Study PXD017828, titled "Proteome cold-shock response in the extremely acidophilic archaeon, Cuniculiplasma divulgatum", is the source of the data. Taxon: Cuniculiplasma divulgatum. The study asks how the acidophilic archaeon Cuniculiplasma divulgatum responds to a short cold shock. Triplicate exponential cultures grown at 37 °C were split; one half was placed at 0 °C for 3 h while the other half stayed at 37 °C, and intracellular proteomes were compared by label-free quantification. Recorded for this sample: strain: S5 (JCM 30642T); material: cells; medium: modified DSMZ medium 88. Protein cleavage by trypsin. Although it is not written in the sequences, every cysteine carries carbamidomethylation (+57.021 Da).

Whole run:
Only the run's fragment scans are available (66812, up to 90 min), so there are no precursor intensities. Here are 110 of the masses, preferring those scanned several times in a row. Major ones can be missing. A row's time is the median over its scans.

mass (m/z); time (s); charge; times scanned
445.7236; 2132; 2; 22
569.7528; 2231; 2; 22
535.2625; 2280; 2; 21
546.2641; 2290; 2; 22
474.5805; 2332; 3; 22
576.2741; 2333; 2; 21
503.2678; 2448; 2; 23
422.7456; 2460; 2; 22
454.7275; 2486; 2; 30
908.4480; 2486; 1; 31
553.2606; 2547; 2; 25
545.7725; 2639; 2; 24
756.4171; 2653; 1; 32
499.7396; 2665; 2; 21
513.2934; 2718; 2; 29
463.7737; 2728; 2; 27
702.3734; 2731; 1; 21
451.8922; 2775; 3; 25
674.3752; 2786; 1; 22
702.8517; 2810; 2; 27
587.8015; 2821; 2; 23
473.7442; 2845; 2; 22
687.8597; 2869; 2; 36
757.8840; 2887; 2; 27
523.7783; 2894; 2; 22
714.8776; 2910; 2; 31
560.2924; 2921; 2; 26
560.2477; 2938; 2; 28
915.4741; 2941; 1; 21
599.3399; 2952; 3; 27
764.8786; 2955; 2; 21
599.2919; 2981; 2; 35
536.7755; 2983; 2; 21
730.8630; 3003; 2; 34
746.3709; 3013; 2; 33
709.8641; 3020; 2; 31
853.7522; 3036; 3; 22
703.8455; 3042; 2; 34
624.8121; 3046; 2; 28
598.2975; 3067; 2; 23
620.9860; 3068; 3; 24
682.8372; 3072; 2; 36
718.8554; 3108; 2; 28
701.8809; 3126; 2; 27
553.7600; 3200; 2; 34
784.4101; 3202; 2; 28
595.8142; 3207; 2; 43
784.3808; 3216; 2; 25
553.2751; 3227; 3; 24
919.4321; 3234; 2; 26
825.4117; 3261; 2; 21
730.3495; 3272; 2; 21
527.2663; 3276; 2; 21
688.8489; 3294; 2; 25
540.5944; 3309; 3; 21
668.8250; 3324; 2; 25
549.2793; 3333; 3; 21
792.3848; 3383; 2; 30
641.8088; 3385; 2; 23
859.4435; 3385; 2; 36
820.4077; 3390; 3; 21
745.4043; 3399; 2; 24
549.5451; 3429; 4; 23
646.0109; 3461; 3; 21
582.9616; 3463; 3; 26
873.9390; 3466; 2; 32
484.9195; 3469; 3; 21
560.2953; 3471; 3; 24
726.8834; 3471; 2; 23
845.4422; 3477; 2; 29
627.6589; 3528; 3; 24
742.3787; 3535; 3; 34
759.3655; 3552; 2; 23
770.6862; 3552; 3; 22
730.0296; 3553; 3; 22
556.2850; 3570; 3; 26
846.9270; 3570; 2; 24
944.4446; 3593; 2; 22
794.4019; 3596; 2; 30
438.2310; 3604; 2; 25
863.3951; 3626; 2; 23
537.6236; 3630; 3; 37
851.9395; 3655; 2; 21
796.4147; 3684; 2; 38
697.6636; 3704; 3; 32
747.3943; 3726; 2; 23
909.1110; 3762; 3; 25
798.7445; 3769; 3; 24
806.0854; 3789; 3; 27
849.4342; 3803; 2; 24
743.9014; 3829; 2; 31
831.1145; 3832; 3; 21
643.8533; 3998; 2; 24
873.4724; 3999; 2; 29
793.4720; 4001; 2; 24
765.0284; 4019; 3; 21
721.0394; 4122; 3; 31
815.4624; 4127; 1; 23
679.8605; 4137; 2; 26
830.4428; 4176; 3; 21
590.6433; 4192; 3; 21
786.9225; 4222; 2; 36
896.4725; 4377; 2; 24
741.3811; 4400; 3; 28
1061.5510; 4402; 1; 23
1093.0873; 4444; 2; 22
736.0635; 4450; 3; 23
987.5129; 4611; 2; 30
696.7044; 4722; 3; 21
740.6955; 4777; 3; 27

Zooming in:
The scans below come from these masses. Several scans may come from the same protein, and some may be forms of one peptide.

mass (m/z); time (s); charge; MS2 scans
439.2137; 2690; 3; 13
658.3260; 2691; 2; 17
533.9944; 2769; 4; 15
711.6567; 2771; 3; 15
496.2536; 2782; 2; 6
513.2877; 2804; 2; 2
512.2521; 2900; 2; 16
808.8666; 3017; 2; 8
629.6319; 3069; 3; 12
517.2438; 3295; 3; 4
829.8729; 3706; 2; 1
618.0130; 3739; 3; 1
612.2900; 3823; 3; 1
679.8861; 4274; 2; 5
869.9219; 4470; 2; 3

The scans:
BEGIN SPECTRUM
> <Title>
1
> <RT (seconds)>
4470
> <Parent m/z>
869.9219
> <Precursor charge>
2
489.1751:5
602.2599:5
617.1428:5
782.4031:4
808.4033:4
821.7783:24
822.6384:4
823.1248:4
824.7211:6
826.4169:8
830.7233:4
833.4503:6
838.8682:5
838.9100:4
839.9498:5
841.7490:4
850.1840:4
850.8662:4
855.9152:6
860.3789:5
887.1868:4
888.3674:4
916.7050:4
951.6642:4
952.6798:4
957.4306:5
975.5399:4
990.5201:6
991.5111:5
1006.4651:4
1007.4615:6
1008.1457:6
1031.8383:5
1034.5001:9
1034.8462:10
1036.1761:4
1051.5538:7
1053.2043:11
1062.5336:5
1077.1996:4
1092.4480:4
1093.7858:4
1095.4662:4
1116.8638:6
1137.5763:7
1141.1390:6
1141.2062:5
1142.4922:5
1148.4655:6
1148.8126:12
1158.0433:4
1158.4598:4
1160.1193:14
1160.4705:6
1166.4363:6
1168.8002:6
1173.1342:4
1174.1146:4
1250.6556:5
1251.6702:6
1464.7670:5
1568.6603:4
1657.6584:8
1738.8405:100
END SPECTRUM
Fragment annotation:
489.1751	b_4+
602.2599	b_5+
957.4306	b_8-H2O+
990.5201	y_8+
1137.5763	y_9+
1250.6556	y_10+
1464.7670	y_12+
1738.8405	parent+
Proposed peptide: NCDVIFPEEIFLDK
Match confidence: 0.90

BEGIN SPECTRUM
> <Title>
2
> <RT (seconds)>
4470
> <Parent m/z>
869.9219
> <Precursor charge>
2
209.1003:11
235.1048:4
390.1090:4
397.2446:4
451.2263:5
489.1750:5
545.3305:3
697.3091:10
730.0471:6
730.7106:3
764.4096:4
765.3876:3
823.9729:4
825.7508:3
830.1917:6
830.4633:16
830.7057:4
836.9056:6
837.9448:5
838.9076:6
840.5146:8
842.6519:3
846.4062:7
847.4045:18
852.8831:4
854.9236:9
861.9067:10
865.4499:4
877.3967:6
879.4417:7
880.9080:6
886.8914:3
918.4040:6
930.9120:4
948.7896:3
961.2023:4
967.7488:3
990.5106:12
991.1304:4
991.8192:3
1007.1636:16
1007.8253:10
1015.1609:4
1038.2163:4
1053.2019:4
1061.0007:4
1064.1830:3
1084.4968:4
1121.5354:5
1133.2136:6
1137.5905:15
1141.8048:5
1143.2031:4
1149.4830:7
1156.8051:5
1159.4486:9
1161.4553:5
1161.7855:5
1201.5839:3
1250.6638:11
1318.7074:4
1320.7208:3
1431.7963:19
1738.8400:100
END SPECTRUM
Same precursor as scan 1 and at about the same time. Recurring here: scan 1's b_4+, y_8+, y_9+ and y_10+.
Fragment annotation:
390.1090	b_3+
489.1750	b_4+
764.4096	y_6+
990.5106	y_8+
1137.5905	y_9+
1250.6638	y_10+
1738.8400	parent+
Proposed peptide: NCDVIFPEEIFLDK
Match confidence: 0.90

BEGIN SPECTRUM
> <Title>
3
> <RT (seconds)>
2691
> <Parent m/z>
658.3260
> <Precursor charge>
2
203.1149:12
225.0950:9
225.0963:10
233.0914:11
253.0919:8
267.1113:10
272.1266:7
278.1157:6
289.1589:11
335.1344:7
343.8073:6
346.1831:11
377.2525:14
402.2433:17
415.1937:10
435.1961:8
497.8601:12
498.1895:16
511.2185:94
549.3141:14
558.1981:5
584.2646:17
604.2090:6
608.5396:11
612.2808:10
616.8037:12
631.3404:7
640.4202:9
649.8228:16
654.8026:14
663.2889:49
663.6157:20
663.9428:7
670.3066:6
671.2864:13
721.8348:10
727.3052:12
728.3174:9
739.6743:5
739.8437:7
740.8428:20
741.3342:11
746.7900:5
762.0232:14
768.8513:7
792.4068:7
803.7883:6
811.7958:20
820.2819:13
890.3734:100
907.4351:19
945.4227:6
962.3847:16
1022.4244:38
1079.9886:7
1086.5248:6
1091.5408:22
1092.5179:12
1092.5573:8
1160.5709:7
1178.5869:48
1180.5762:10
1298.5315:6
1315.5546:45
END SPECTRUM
Fragment annotation:
225.0963	b_2+
289.1589	y_2+
402.2433	y_3+
549.3141	y_4+
649.8228	parent-NH3++
792.4068	y_6+
907.4351	y_7+
1091.5408	y_9+
1160.5709	y_10-H2O+
1178.5869	y_10+
Proposed peptide: HSAIDNEFINR
Match confidence: 0.99

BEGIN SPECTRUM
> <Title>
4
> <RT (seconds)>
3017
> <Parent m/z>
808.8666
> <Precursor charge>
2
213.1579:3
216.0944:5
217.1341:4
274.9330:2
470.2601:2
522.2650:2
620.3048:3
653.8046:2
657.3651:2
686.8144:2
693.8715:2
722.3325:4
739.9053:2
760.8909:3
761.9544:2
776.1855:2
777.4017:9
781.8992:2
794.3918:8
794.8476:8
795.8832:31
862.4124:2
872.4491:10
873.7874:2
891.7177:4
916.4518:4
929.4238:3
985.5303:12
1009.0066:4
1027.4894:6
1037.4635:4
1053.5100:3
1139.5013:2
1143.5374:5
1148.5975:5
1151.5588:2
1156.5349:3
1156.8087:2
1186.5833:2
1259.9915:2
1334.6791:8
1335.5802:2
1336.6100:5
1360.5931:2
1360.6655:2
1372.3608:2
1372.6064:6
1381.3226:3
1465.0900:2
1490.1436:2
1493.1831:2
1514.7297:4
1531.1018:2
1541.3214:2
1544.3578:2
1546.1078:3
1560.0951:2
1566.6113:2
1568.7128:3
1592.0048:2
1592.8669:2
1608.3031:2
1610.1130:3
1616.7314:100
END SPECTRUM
Fragment annotation:
217.1341	a_2+
686.8144	y_11++
1027.4894	y_8+
1139.5013	y_9-NH3+
1156.5349	y_9+
1372.6064	y_11+
1616.7314	parent+
Proposed peptide: MISEEVNENNFYK
Match confidence: 0.90

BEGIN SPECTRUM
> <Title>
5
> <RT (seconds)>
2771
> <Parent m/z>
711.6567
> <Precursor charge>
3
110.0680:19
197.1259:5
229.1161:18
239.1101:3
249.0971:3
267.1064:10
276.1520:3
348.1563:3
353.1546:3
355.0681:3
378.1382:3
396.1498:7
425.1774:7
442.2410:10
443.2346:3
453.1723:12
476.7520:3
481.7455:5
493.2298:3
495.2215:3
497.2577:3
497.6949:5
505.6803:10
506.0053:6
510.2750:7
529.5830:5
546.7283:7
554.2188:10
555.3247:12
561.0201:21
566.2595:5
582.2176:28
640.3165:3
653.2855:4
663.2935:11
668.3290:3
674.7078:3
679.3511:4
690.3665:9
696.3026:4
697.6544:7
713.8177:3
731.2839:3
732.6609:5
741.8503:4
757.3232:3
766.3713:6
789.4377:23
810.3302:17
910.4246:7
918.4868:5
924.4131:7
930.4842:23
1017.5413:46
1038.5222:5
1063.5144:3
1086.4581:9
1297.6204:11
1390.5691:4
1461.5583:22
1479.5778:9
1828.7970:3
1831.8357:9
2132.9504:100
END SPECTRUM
Fragment annotation:
442.2410	y_4+
555.3247	y_5+
731.2839	b_12-H2O++
757.3232	b_6-H2O+
1086.4581	b_9-H2O+
1461.5583	b_12-H2O+
1479.5778	b_12+
2132.9504	parent+
Proposed peptide: ELEEHHEEAMEDVLGTHK
Match confidence: 0.60

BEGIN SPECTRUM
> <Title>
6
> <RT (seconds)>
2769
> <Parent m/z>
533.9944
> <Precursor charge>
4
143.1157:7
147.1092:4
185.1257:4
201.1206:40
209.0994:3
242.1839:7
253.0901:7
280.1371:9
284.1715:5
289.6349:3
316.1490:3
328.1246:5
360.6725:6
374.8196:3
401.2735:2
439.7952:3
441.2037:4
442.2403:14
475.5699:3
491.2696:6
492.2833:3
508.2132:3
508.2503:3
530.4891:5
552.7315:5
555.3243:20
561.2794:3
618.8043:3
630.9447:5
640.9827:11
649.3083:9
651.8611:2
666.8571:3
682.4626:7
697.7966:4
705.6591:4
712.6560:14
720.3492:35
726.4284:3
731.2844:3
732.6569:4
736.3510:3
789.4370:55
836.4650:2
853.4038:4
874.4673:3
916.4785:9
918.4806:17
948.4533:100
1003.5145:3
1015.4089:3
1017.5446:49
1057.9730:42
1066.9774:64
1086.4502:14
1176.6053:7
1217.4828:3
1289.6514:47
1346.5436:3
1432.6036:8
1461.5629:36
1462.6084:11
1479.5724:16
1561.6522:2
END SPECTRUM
Fragment annotation:
284.1715	y_2+
441.2037	y_15++++
442.2403	y_4+
508.2132	b_8-H2O++
552.7315	b_9++
555.3243	y_5+
630.9447	y_16+++
731.2844	b_12-H2O++
1015.4089	b_8-H2O+
1066.9774	parent++
1086.4502	b_9-H2O+
1217.4828	b_10-H2O+
1461.5629	b_12-H2O+
1479.5724	b_12+
Proposed peptide: ELEEHHEEAMEDVLGTHK
Match confidence: 0.90

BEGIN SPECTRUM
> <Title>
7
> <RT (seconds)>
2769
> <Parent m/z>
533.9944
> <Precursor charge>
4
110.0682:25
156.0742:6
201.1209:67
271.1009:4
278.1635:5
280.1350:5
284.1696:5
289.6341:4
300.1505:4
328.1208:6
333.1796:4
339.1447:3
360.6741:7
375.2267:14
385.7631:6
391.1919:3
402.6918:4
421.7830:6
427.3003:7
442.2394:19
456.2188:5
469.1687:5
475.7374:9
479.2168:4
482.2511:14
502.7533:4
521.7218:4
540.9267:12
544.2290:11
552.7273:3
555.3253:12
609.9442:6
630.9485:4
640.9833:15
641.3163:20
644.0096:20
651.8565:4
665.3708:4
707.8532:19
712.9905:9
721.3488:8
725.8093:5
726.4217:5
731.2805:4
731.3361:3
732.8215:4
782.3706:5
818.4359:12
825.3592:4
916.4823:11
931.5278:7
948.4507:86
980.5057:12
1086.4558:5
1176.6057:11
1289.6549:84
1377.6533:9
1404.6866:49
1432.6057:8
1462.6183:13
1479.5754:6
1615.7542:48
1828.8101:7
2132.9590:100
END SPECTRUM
Same precursor as scan 6 and at about the same time. Recurring here: scan 6's b_9++, b_12+, y_2+, y_4+, y_5+ and y_16+++.
Fragment annotation:
278.1635	y_5++
284.1696	y_2+
442.2394	y_4+
552.7273	b_9++
555.3253	y_5+
630.9485	y_16+++
731.2805	b_12-H2O++
1086.4558	b_9-H2O+
1479.5754	b_12+
2132.9590	parent+
Proposed peptide: ELEEHHEEAMEDVLGTHK
Match confidence: 0.90

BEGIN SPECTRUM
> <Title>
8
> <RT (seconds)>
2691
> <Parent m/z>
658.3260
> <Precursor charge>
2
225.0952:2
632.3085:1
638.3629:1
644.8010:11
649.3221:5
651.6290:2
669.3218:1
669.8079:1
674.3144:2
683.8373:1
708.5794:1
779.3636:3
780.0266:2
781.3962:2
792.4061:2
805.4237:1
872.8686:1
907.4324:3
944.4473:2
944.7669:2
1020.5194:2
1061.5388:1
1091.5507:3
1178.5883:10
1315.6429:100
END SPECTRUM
The same precursor as scan 3 and at about the same time. Recurring here: that scan's y_6+, y_7+, y_9+ and y_10+.
Fragment annotation:
649.3221	parent-H2O++
792.4061	y_6+
907.4324	y_7+
1020.5194	y_8+
1091.5507	y_9+
1178.5883	y_10+
1315.6429	parent+
Proposed peptide: HSAIDNEFINR
Match confidence: 0.99

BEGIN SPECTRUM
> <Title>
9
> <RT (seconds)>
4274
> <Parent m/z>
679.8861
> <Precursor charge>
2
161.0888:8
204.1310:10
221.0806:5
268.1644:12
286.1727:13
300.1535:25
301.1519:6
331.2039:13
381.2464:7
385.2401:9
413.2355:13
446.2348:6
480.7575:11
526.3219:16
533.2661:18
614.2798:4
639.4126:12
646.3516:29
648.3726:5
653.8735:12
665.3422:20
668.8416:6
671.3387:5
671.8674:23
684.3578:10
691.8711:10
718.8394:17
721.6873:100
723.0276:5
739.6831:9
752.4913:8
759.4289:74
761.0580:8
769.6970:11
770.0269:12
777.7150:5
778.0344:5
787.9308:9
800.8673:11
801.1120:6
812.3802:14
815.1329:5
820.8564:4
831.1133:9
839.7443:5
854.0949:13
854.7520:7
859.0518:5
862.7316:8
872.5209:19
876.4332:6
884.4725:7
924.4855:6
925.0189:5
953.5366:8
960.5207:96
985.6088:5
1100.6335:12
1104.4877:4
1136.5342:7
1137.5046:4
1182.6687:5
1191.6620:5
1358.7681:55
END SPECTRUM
Fragment annotation:
268.1644	b_3-H2O+
286.1727	b_3+
381.2464	b_4-H2O+
480.7575	y_8++
960.5207	y_8+
1358.7681	parent+
Proposed peptide: ALTIPEIDFIAR
Match confidence: 0.60

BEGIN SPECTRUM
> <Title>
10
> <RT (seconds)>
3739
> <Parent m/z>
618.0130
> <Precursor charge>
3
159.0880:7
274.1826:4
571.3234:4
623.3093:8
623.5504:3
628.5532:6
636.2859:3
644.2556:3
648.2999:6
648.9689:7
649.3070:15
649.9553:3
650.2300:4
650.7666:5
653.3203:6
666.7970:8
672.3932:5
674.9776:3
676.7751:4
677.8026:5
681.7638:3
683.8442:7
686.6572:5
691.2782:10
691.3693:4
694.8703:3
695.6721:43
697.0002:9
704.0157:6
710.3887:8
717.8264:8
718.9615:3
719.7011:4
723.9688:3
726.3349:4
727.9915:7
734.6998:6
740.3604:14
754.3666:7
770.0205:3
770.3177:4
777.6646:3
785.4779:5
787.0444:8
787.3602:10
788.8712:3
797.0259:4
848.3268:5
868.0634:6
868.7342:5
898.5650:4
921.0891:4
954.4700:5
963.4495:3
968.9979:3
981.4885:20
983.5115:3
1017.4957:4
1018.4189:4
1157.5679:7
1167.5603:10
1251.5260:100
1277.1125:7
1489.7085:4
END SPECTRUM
Fragment annotation:
672.3932	y_6+
785.4779	y_7+
898.5650	y_8+
954.4700	b_8+
Proposed peptide: ICSTHEIILLSPEVIK
Match confidence: 0.60

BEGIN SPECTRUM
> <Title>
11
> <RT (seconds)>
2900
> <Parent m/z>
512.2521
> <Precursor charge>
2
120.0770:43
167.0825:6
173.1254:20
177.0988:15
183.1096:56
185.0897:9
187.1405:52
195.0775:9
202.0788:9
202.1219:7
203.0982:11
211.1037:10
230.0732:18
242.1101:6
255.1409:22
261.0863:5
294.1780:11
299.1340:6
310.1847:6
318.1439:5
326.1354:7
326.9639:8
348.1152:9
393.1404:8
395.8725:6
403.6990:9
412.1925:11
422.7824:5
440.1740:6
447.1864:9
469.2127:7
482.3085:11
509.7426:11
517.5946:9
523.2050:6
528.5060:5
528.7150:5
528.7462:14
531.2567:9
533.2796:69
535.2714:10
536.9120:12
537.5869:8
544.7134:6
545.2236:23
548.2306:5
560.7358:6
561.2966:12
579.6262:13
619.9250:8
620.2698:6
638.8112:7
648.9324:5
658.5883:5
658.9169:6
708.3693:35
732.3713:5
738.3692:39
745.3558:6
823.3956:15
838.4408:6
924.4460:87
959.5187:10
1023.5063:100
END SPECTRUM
Fragment annotation:
294.1780	y_2+
738.3692	y_6+
1023.5063	parent+
Proposed peptide: GDISVEEFK
Match confidence: 0.90

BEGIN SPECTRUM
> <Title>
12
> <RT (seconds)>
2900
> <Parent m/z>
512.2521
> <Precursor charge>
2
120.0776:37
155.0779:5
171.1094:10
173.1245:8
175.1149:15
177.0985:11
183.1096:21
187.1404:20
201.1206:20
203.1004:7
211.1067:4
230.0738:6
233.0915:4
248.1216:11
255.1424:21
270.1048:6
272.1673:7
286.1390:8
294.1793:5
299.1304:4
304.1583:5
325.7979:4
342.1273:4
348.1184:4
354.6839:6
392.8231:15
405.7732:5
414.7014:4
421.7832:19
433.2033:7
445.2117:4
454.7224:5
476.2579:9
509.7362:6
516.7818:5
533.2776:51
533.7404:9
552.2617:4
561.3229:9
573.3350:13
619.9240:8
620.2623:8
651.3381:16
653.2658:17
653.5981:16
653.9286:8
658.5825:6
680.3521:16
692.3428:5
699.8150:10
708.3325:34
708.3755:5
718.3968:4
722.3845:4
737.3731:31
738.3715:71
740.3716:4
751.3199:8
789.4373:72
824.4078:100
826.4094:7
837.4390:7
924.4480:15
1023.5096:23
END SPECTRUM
Fragment annotation:
286.1390	b_3+
294.1793	y_2+
552.2617	y_4+
651.3381	y_5+
738.3715	y_6+
Proposed peptide: GDISVEEFK
Match confidence: 0.90

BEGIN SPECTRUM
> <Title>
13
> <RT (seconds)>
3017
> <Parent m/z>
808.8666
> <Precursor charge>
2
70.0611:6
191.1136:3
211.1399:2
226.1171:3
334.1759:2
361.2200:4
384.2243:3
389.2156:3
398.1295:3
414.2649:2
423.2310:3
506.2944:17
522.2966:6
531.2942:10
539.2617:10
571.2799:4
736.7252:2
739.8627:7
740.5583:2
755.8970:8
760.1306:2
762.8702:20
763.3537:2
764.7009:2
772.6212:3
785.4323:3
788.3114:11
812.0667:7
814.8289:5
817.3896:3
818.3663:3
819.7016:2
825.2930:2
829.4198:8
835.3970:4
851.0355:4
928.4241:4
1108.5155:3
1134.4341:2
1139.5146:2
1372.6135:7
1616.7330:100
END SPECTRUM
Fragment annotation:
571.2799	y_4+
928.4241	y_7+
1139.5146	y_9-NH3+
1372.6135	y_11+
1616.7330	parent+
Proposed peptide: MISEEVNENNFYK
Match confidence: 0.90

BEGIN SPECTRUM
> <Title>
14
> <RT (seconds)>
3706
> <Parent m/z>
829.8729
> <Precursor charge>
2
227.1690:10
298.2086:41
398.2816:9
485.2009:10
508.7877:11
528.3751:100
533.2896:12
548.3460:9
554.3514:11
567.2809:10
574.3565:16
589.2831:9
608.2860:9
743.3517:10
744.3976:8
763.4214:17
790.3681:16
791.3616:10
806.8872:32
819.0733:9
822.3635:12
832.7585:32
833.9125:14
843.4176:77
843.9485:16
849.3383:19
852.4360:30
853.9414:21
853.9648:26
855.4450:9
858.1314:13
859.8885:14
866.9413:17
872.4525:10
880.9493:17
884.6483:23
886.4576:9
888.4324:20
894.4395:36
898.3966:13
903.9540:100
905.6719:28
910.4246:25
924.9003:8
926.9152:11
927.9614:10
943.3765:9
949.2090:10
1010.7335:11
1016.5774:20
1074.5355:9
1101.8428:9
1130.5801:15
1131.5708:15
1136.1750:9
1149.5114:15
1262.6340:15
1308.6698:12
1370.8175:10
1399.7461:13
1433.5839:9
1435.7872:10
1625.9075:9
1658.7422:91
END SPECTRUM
Fragment annotation:
485.2009	b_4-H2O+
743.3517	y_12++
1658.7422	parent+
Proposed peptide: (+42.01)-MISEEVNENNFYK
Match confidence: 0.40
Runners-up: MISEEVNENNFYK(+42.01) (0.20)

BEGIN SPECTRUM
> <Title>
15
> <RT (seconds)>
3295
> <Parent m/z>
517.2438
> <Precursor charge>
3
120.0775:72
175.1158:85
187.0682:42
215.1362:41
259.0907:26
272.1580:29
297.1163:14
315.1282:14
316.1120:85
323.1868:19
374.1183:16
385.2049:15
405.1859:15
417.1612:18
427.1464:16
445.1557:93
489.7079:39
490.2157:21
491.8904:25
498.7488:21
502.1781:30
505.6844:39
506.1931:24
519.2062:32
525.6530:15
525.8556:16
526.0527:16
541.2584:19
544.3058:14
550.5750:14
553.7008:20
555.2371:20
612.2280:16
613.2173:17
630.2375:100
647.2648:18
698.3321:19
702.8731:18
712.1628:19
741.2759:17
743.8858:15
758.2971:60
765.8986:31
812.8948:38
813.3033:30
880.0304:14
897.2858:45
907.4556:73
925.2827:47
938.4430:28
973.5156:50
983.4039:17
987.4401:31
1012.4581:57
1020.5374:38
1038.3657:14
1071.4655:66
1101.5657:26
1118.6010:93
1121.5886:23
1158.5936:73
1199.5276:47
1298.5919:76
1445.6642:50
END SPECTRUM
Fragment annotation: no assignments
Proposed peptide: no peptide assigned

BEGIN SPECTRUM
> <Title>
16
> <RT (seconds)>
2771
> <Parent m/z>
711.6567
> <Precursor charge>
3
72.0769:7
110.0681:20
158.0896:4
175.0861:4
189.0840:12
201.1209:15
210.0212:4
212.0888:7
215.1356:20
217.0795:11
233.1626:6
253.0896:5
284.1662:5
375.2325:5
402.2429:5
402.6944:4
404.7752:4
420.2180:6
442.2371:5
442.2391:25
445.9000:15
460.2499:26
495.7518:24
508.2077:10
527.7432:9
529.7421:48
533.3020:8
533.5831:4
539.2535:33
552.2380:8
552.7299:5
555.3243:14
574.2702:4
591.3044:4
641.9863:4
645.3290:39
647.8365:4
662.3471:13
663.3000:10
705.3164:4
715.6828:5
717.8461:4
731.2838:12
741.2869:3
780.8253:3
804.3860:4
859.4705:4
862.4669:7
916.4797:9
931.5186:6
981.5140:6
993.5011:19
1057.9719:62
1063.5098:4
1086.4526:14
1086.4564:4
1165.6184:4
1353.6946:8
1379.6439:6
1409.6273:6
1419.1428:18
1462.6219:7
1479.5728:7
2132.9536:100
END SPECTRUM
Same neutral mass as scan 6, at another charge and at about the same time. The peaks in common include that scan's b_9++, b_12+, y_2+, y_4+ and y_5+.
Fragment annotation:
215.1356	a_2+
284.1662	y_2+
442.2391	y_4+
508.2077	b_8-H2O++
552.7299	b_9++
555.3243	y_5+
731.2838	b_12-H2O++
780.8253	b_13-H2O++
1086.4526	b_9-H2O+
1479.5728	b_12+
2132.9536	parent+
Proposed peptide: ELEEHHEEAMEDVLGTHK
Match confidence: 0.90

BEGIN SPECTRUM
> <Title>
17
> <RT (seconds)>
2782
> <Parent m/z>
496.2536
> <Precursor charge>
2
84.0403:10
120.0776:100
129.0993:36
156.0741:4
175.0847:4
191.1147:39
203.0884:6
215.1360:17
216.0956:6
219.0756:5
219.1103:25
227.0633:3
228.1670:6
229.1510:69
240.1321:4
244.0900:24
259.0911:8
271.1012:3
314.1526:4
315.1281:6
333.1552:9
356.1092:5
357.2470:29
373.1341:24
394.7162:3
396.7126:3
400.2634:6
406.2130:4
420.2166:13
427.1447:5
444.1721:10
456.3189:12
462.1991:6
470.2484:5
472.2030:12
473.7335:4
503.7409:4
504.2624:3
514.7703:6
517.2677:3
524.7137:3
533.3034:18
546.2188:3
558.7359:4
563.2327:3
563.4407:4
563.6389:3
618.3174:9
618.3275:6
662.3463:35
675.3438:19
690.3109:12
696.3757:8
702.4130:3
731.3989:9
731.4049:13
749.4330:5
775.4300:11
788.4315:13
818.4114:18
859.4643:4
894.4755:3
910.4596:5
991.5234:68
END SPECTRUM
Fragment annotation: no assignments
Proposed peptide: not identified

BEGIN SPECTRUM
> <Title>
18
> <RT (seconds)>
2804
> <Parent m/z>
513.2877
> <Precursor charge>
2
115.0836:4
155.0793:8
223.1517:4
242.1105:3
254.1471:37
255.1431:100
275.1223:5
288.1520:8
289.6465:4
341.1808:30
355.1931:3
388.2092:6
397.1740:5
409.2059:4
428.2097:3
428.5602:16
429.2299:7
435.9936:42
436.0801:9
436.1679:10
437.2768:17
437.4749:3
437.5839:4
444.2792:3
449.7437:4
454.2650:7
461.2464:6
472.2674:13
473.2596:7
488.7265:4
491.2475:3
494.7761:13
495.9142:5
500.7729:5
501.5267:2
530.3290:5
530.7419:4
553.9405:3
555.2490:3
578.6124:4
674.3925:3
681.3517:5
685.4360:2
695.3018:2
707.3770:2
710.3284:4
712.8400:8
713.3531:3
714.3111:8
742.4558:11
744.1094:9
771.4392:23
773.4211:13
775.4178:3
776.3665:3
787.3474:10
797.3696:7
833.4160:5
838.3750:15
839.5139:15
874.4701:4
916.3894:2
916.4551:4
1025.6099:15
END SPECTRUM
Fragment annotation: no assignments
Proposed peptide: unassigned

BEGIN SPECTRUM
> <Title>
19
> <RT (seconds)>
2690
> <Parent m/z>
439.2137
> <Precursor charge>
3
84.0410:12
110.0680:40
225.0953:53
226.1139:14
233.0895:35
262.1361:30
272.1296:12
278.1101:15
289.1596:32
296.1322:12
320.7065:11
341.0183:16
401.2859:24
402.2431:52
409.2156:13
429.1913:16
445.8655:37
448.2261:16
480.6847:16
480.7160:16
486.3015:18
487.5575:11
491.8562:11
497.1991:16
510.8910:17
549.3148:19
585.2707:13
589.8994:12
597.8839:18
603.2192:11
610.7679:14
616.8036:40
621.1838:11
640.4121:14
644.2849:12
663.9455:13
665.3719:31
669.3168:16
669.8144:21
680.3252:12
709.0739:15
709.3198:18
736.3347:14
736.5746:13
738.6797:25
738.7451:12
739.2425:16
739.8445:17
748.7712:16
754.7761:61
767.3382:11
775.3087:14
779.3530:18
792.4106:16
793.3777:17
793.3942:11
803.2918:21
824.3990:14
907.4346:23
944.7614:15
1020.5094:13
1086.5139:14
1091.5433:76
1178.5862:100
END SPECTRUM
Same neutral mass as scan 3, in a different charge state and at about the same time. The peaks in common include scan 3's b_2+, y_2+, y_3+, y_4+, y_6+, y_7+, y_9+ and y_10+.
Fragment annotation:
225.0953	b_2+
289.1596	y_2+
296.1322	b_3+
402.2431	y_3+
409.2156	b_4+
549.3148	y_4+
767.3382	b_7+
792.4106	y_6+
907.4346	y_7+
1020.5094	y_8+
1091.5433	y_9+
1178.5862	y_10+
Proposed peptide: HSAIDNEFINR
Match confidence: 0.90

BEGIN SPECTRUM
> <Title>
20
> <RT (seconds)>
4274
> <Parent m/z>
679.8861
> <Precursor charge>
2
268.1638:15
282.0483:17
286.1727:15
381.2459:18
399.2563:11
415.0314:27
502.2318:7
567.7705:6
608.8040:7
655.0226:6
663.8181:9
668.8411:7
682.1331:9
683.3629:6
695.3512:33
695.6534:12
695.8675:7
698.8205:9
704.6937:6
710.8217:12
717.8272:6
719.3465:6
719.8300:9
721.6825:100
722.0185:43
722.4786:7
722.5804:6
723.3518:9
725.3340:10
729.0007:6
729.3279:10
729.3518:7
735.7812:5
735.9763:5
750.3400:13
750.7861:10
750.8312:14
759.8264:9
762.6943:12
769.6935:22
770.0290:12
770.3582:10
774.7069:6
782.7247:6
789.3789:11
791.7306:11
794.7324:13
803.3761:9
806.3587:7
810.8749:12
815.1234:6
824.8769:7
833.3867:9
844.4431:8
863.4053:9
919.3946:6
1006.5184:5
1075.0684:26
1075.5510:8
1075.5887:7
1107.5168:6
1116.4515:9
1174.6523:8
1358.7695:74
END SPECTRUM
Fragment annotation:
268.1638	b_3-H2O+
286.1727	b_3+
381.2459	b_4-H2O+
399.2563	b_4+
1174.6523	y_10+
1358.7695	parent+
Proposed peptide: ALTIPEIDFIAR
Match confidence: 0.90

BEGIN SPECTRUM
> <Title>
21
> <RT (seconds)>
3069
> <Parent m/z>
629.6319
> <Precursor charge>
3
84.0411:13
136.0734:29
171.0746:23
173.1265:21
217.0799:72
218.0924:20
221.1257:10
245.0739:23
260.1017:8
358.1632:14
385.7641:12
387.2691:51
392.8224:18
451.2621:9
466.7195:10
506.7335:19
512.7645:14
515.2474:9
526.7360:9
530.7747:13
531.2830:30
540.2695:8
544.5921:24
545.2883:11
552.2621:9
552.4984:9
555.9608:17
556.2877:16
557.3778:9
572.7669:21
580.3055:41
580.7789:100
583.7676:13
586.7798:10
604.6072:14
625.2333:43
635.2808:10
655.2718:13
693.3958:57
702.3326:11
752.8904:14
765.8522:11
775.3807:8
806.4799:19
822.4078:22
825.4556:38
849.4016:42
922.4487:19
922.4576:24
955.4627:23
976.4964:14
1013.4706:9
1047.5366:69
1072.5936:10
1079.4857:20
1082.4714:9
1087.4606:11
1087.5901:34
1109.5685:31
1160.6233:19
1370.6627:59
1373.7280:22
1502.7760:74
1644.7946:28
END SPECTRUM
Fragment annotation: no assignments
Proposed peptide: no peptide assigned

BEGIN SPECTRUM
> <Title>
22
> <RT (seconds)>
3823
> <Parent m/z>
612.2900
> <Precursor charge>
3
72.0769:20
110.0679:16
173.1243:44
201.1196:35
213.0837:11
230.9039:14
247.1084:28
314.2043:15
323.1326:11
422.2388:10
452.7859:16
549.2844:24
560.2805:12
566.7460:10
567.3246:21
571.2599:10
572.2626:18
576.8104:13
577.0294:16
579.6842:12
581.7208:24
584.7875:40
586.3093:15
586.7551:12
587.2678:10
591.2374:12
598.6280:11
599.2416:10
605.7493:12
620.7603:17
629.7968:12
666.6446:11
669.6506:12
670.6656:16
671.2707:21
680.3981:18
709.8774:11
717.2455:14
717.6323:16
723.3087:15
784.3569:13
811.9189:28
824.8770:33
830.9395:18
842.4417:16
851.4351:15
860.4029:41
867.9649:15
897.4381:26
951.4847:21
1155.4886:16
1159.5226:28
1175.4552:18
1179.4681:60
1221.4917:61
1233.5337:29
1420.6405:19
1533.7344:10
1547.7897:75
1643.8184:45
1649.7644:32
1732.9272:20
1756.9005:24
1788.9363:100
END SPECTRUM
Fragment annotation: no assignments
Proposed peptide: none found

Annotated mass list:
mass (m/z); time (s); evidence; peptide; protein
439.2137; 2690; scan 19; HSAIDNEFINR; Transcriptional activator TenA (A0A1N5U5B4)
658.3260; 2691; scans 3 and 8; HSAIDNEFINR; Transcriptional activator TenA (A0A1N5U5B4)
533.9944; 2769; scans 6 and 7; ELEEHHEEAMEDVLGTHK; Transcriptional activator TenA (A0A1N5U5B4)
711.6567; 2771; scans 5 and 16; ELEEHHEEAMEDVLGTHK; Transcriptional activator TenA (A0A1N5U5B4)
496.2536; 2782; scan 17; unassigned; -
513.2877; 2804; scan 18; unassigned; -
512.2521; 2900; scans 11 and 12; GDISVEEFK; Transcriptional activator TenA (A0A1N5U5B4)
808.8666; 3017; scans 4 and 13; MISEEVNENNFYK; Transcriptional activator TenA (A0A1N5U5B4)
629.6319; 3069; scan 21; unassigned; -
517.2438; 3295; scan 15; unassigned; -
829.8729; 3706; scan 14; (+42.01)-MISEEVNENNFYK (only a guess); Transcriptional activator TenA (A0A1N5U5B4), if the peptide is right
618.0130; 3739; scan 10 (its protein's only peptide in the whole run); ICSTHEIILLSPEVIK (uncertain); Predicted SAM recycling pathway cobalamin-independent methionine synthase (A0A1N5WUM0), if the peptide is right (rests on one peptide)
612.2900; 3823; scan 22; unassigned; -
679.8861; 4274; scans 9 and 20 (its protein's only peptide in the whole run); ALTIPEIDFIAR; Aminofutalosine synthase (A0A1N5TDW2) (rests on one peptide)
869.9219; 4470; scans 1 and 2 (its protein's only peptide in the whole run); NCDVIFPEEIFLDK; Enoyl-CoA hydratase (A0A1N5VP42) (rests on one peptide)

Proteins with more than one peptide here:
- Scans 3, 4, 6, 7, 8, 11, 12, 13, 16 and 19: 4 peptides of Transcriptional activator TenA (CPM_0792, A0A1N5U5B4). These scans cover residues 1-13, 22-32, 36-44 and 184-201 of its 232 residues. Scans 5 and 14 may belong here too.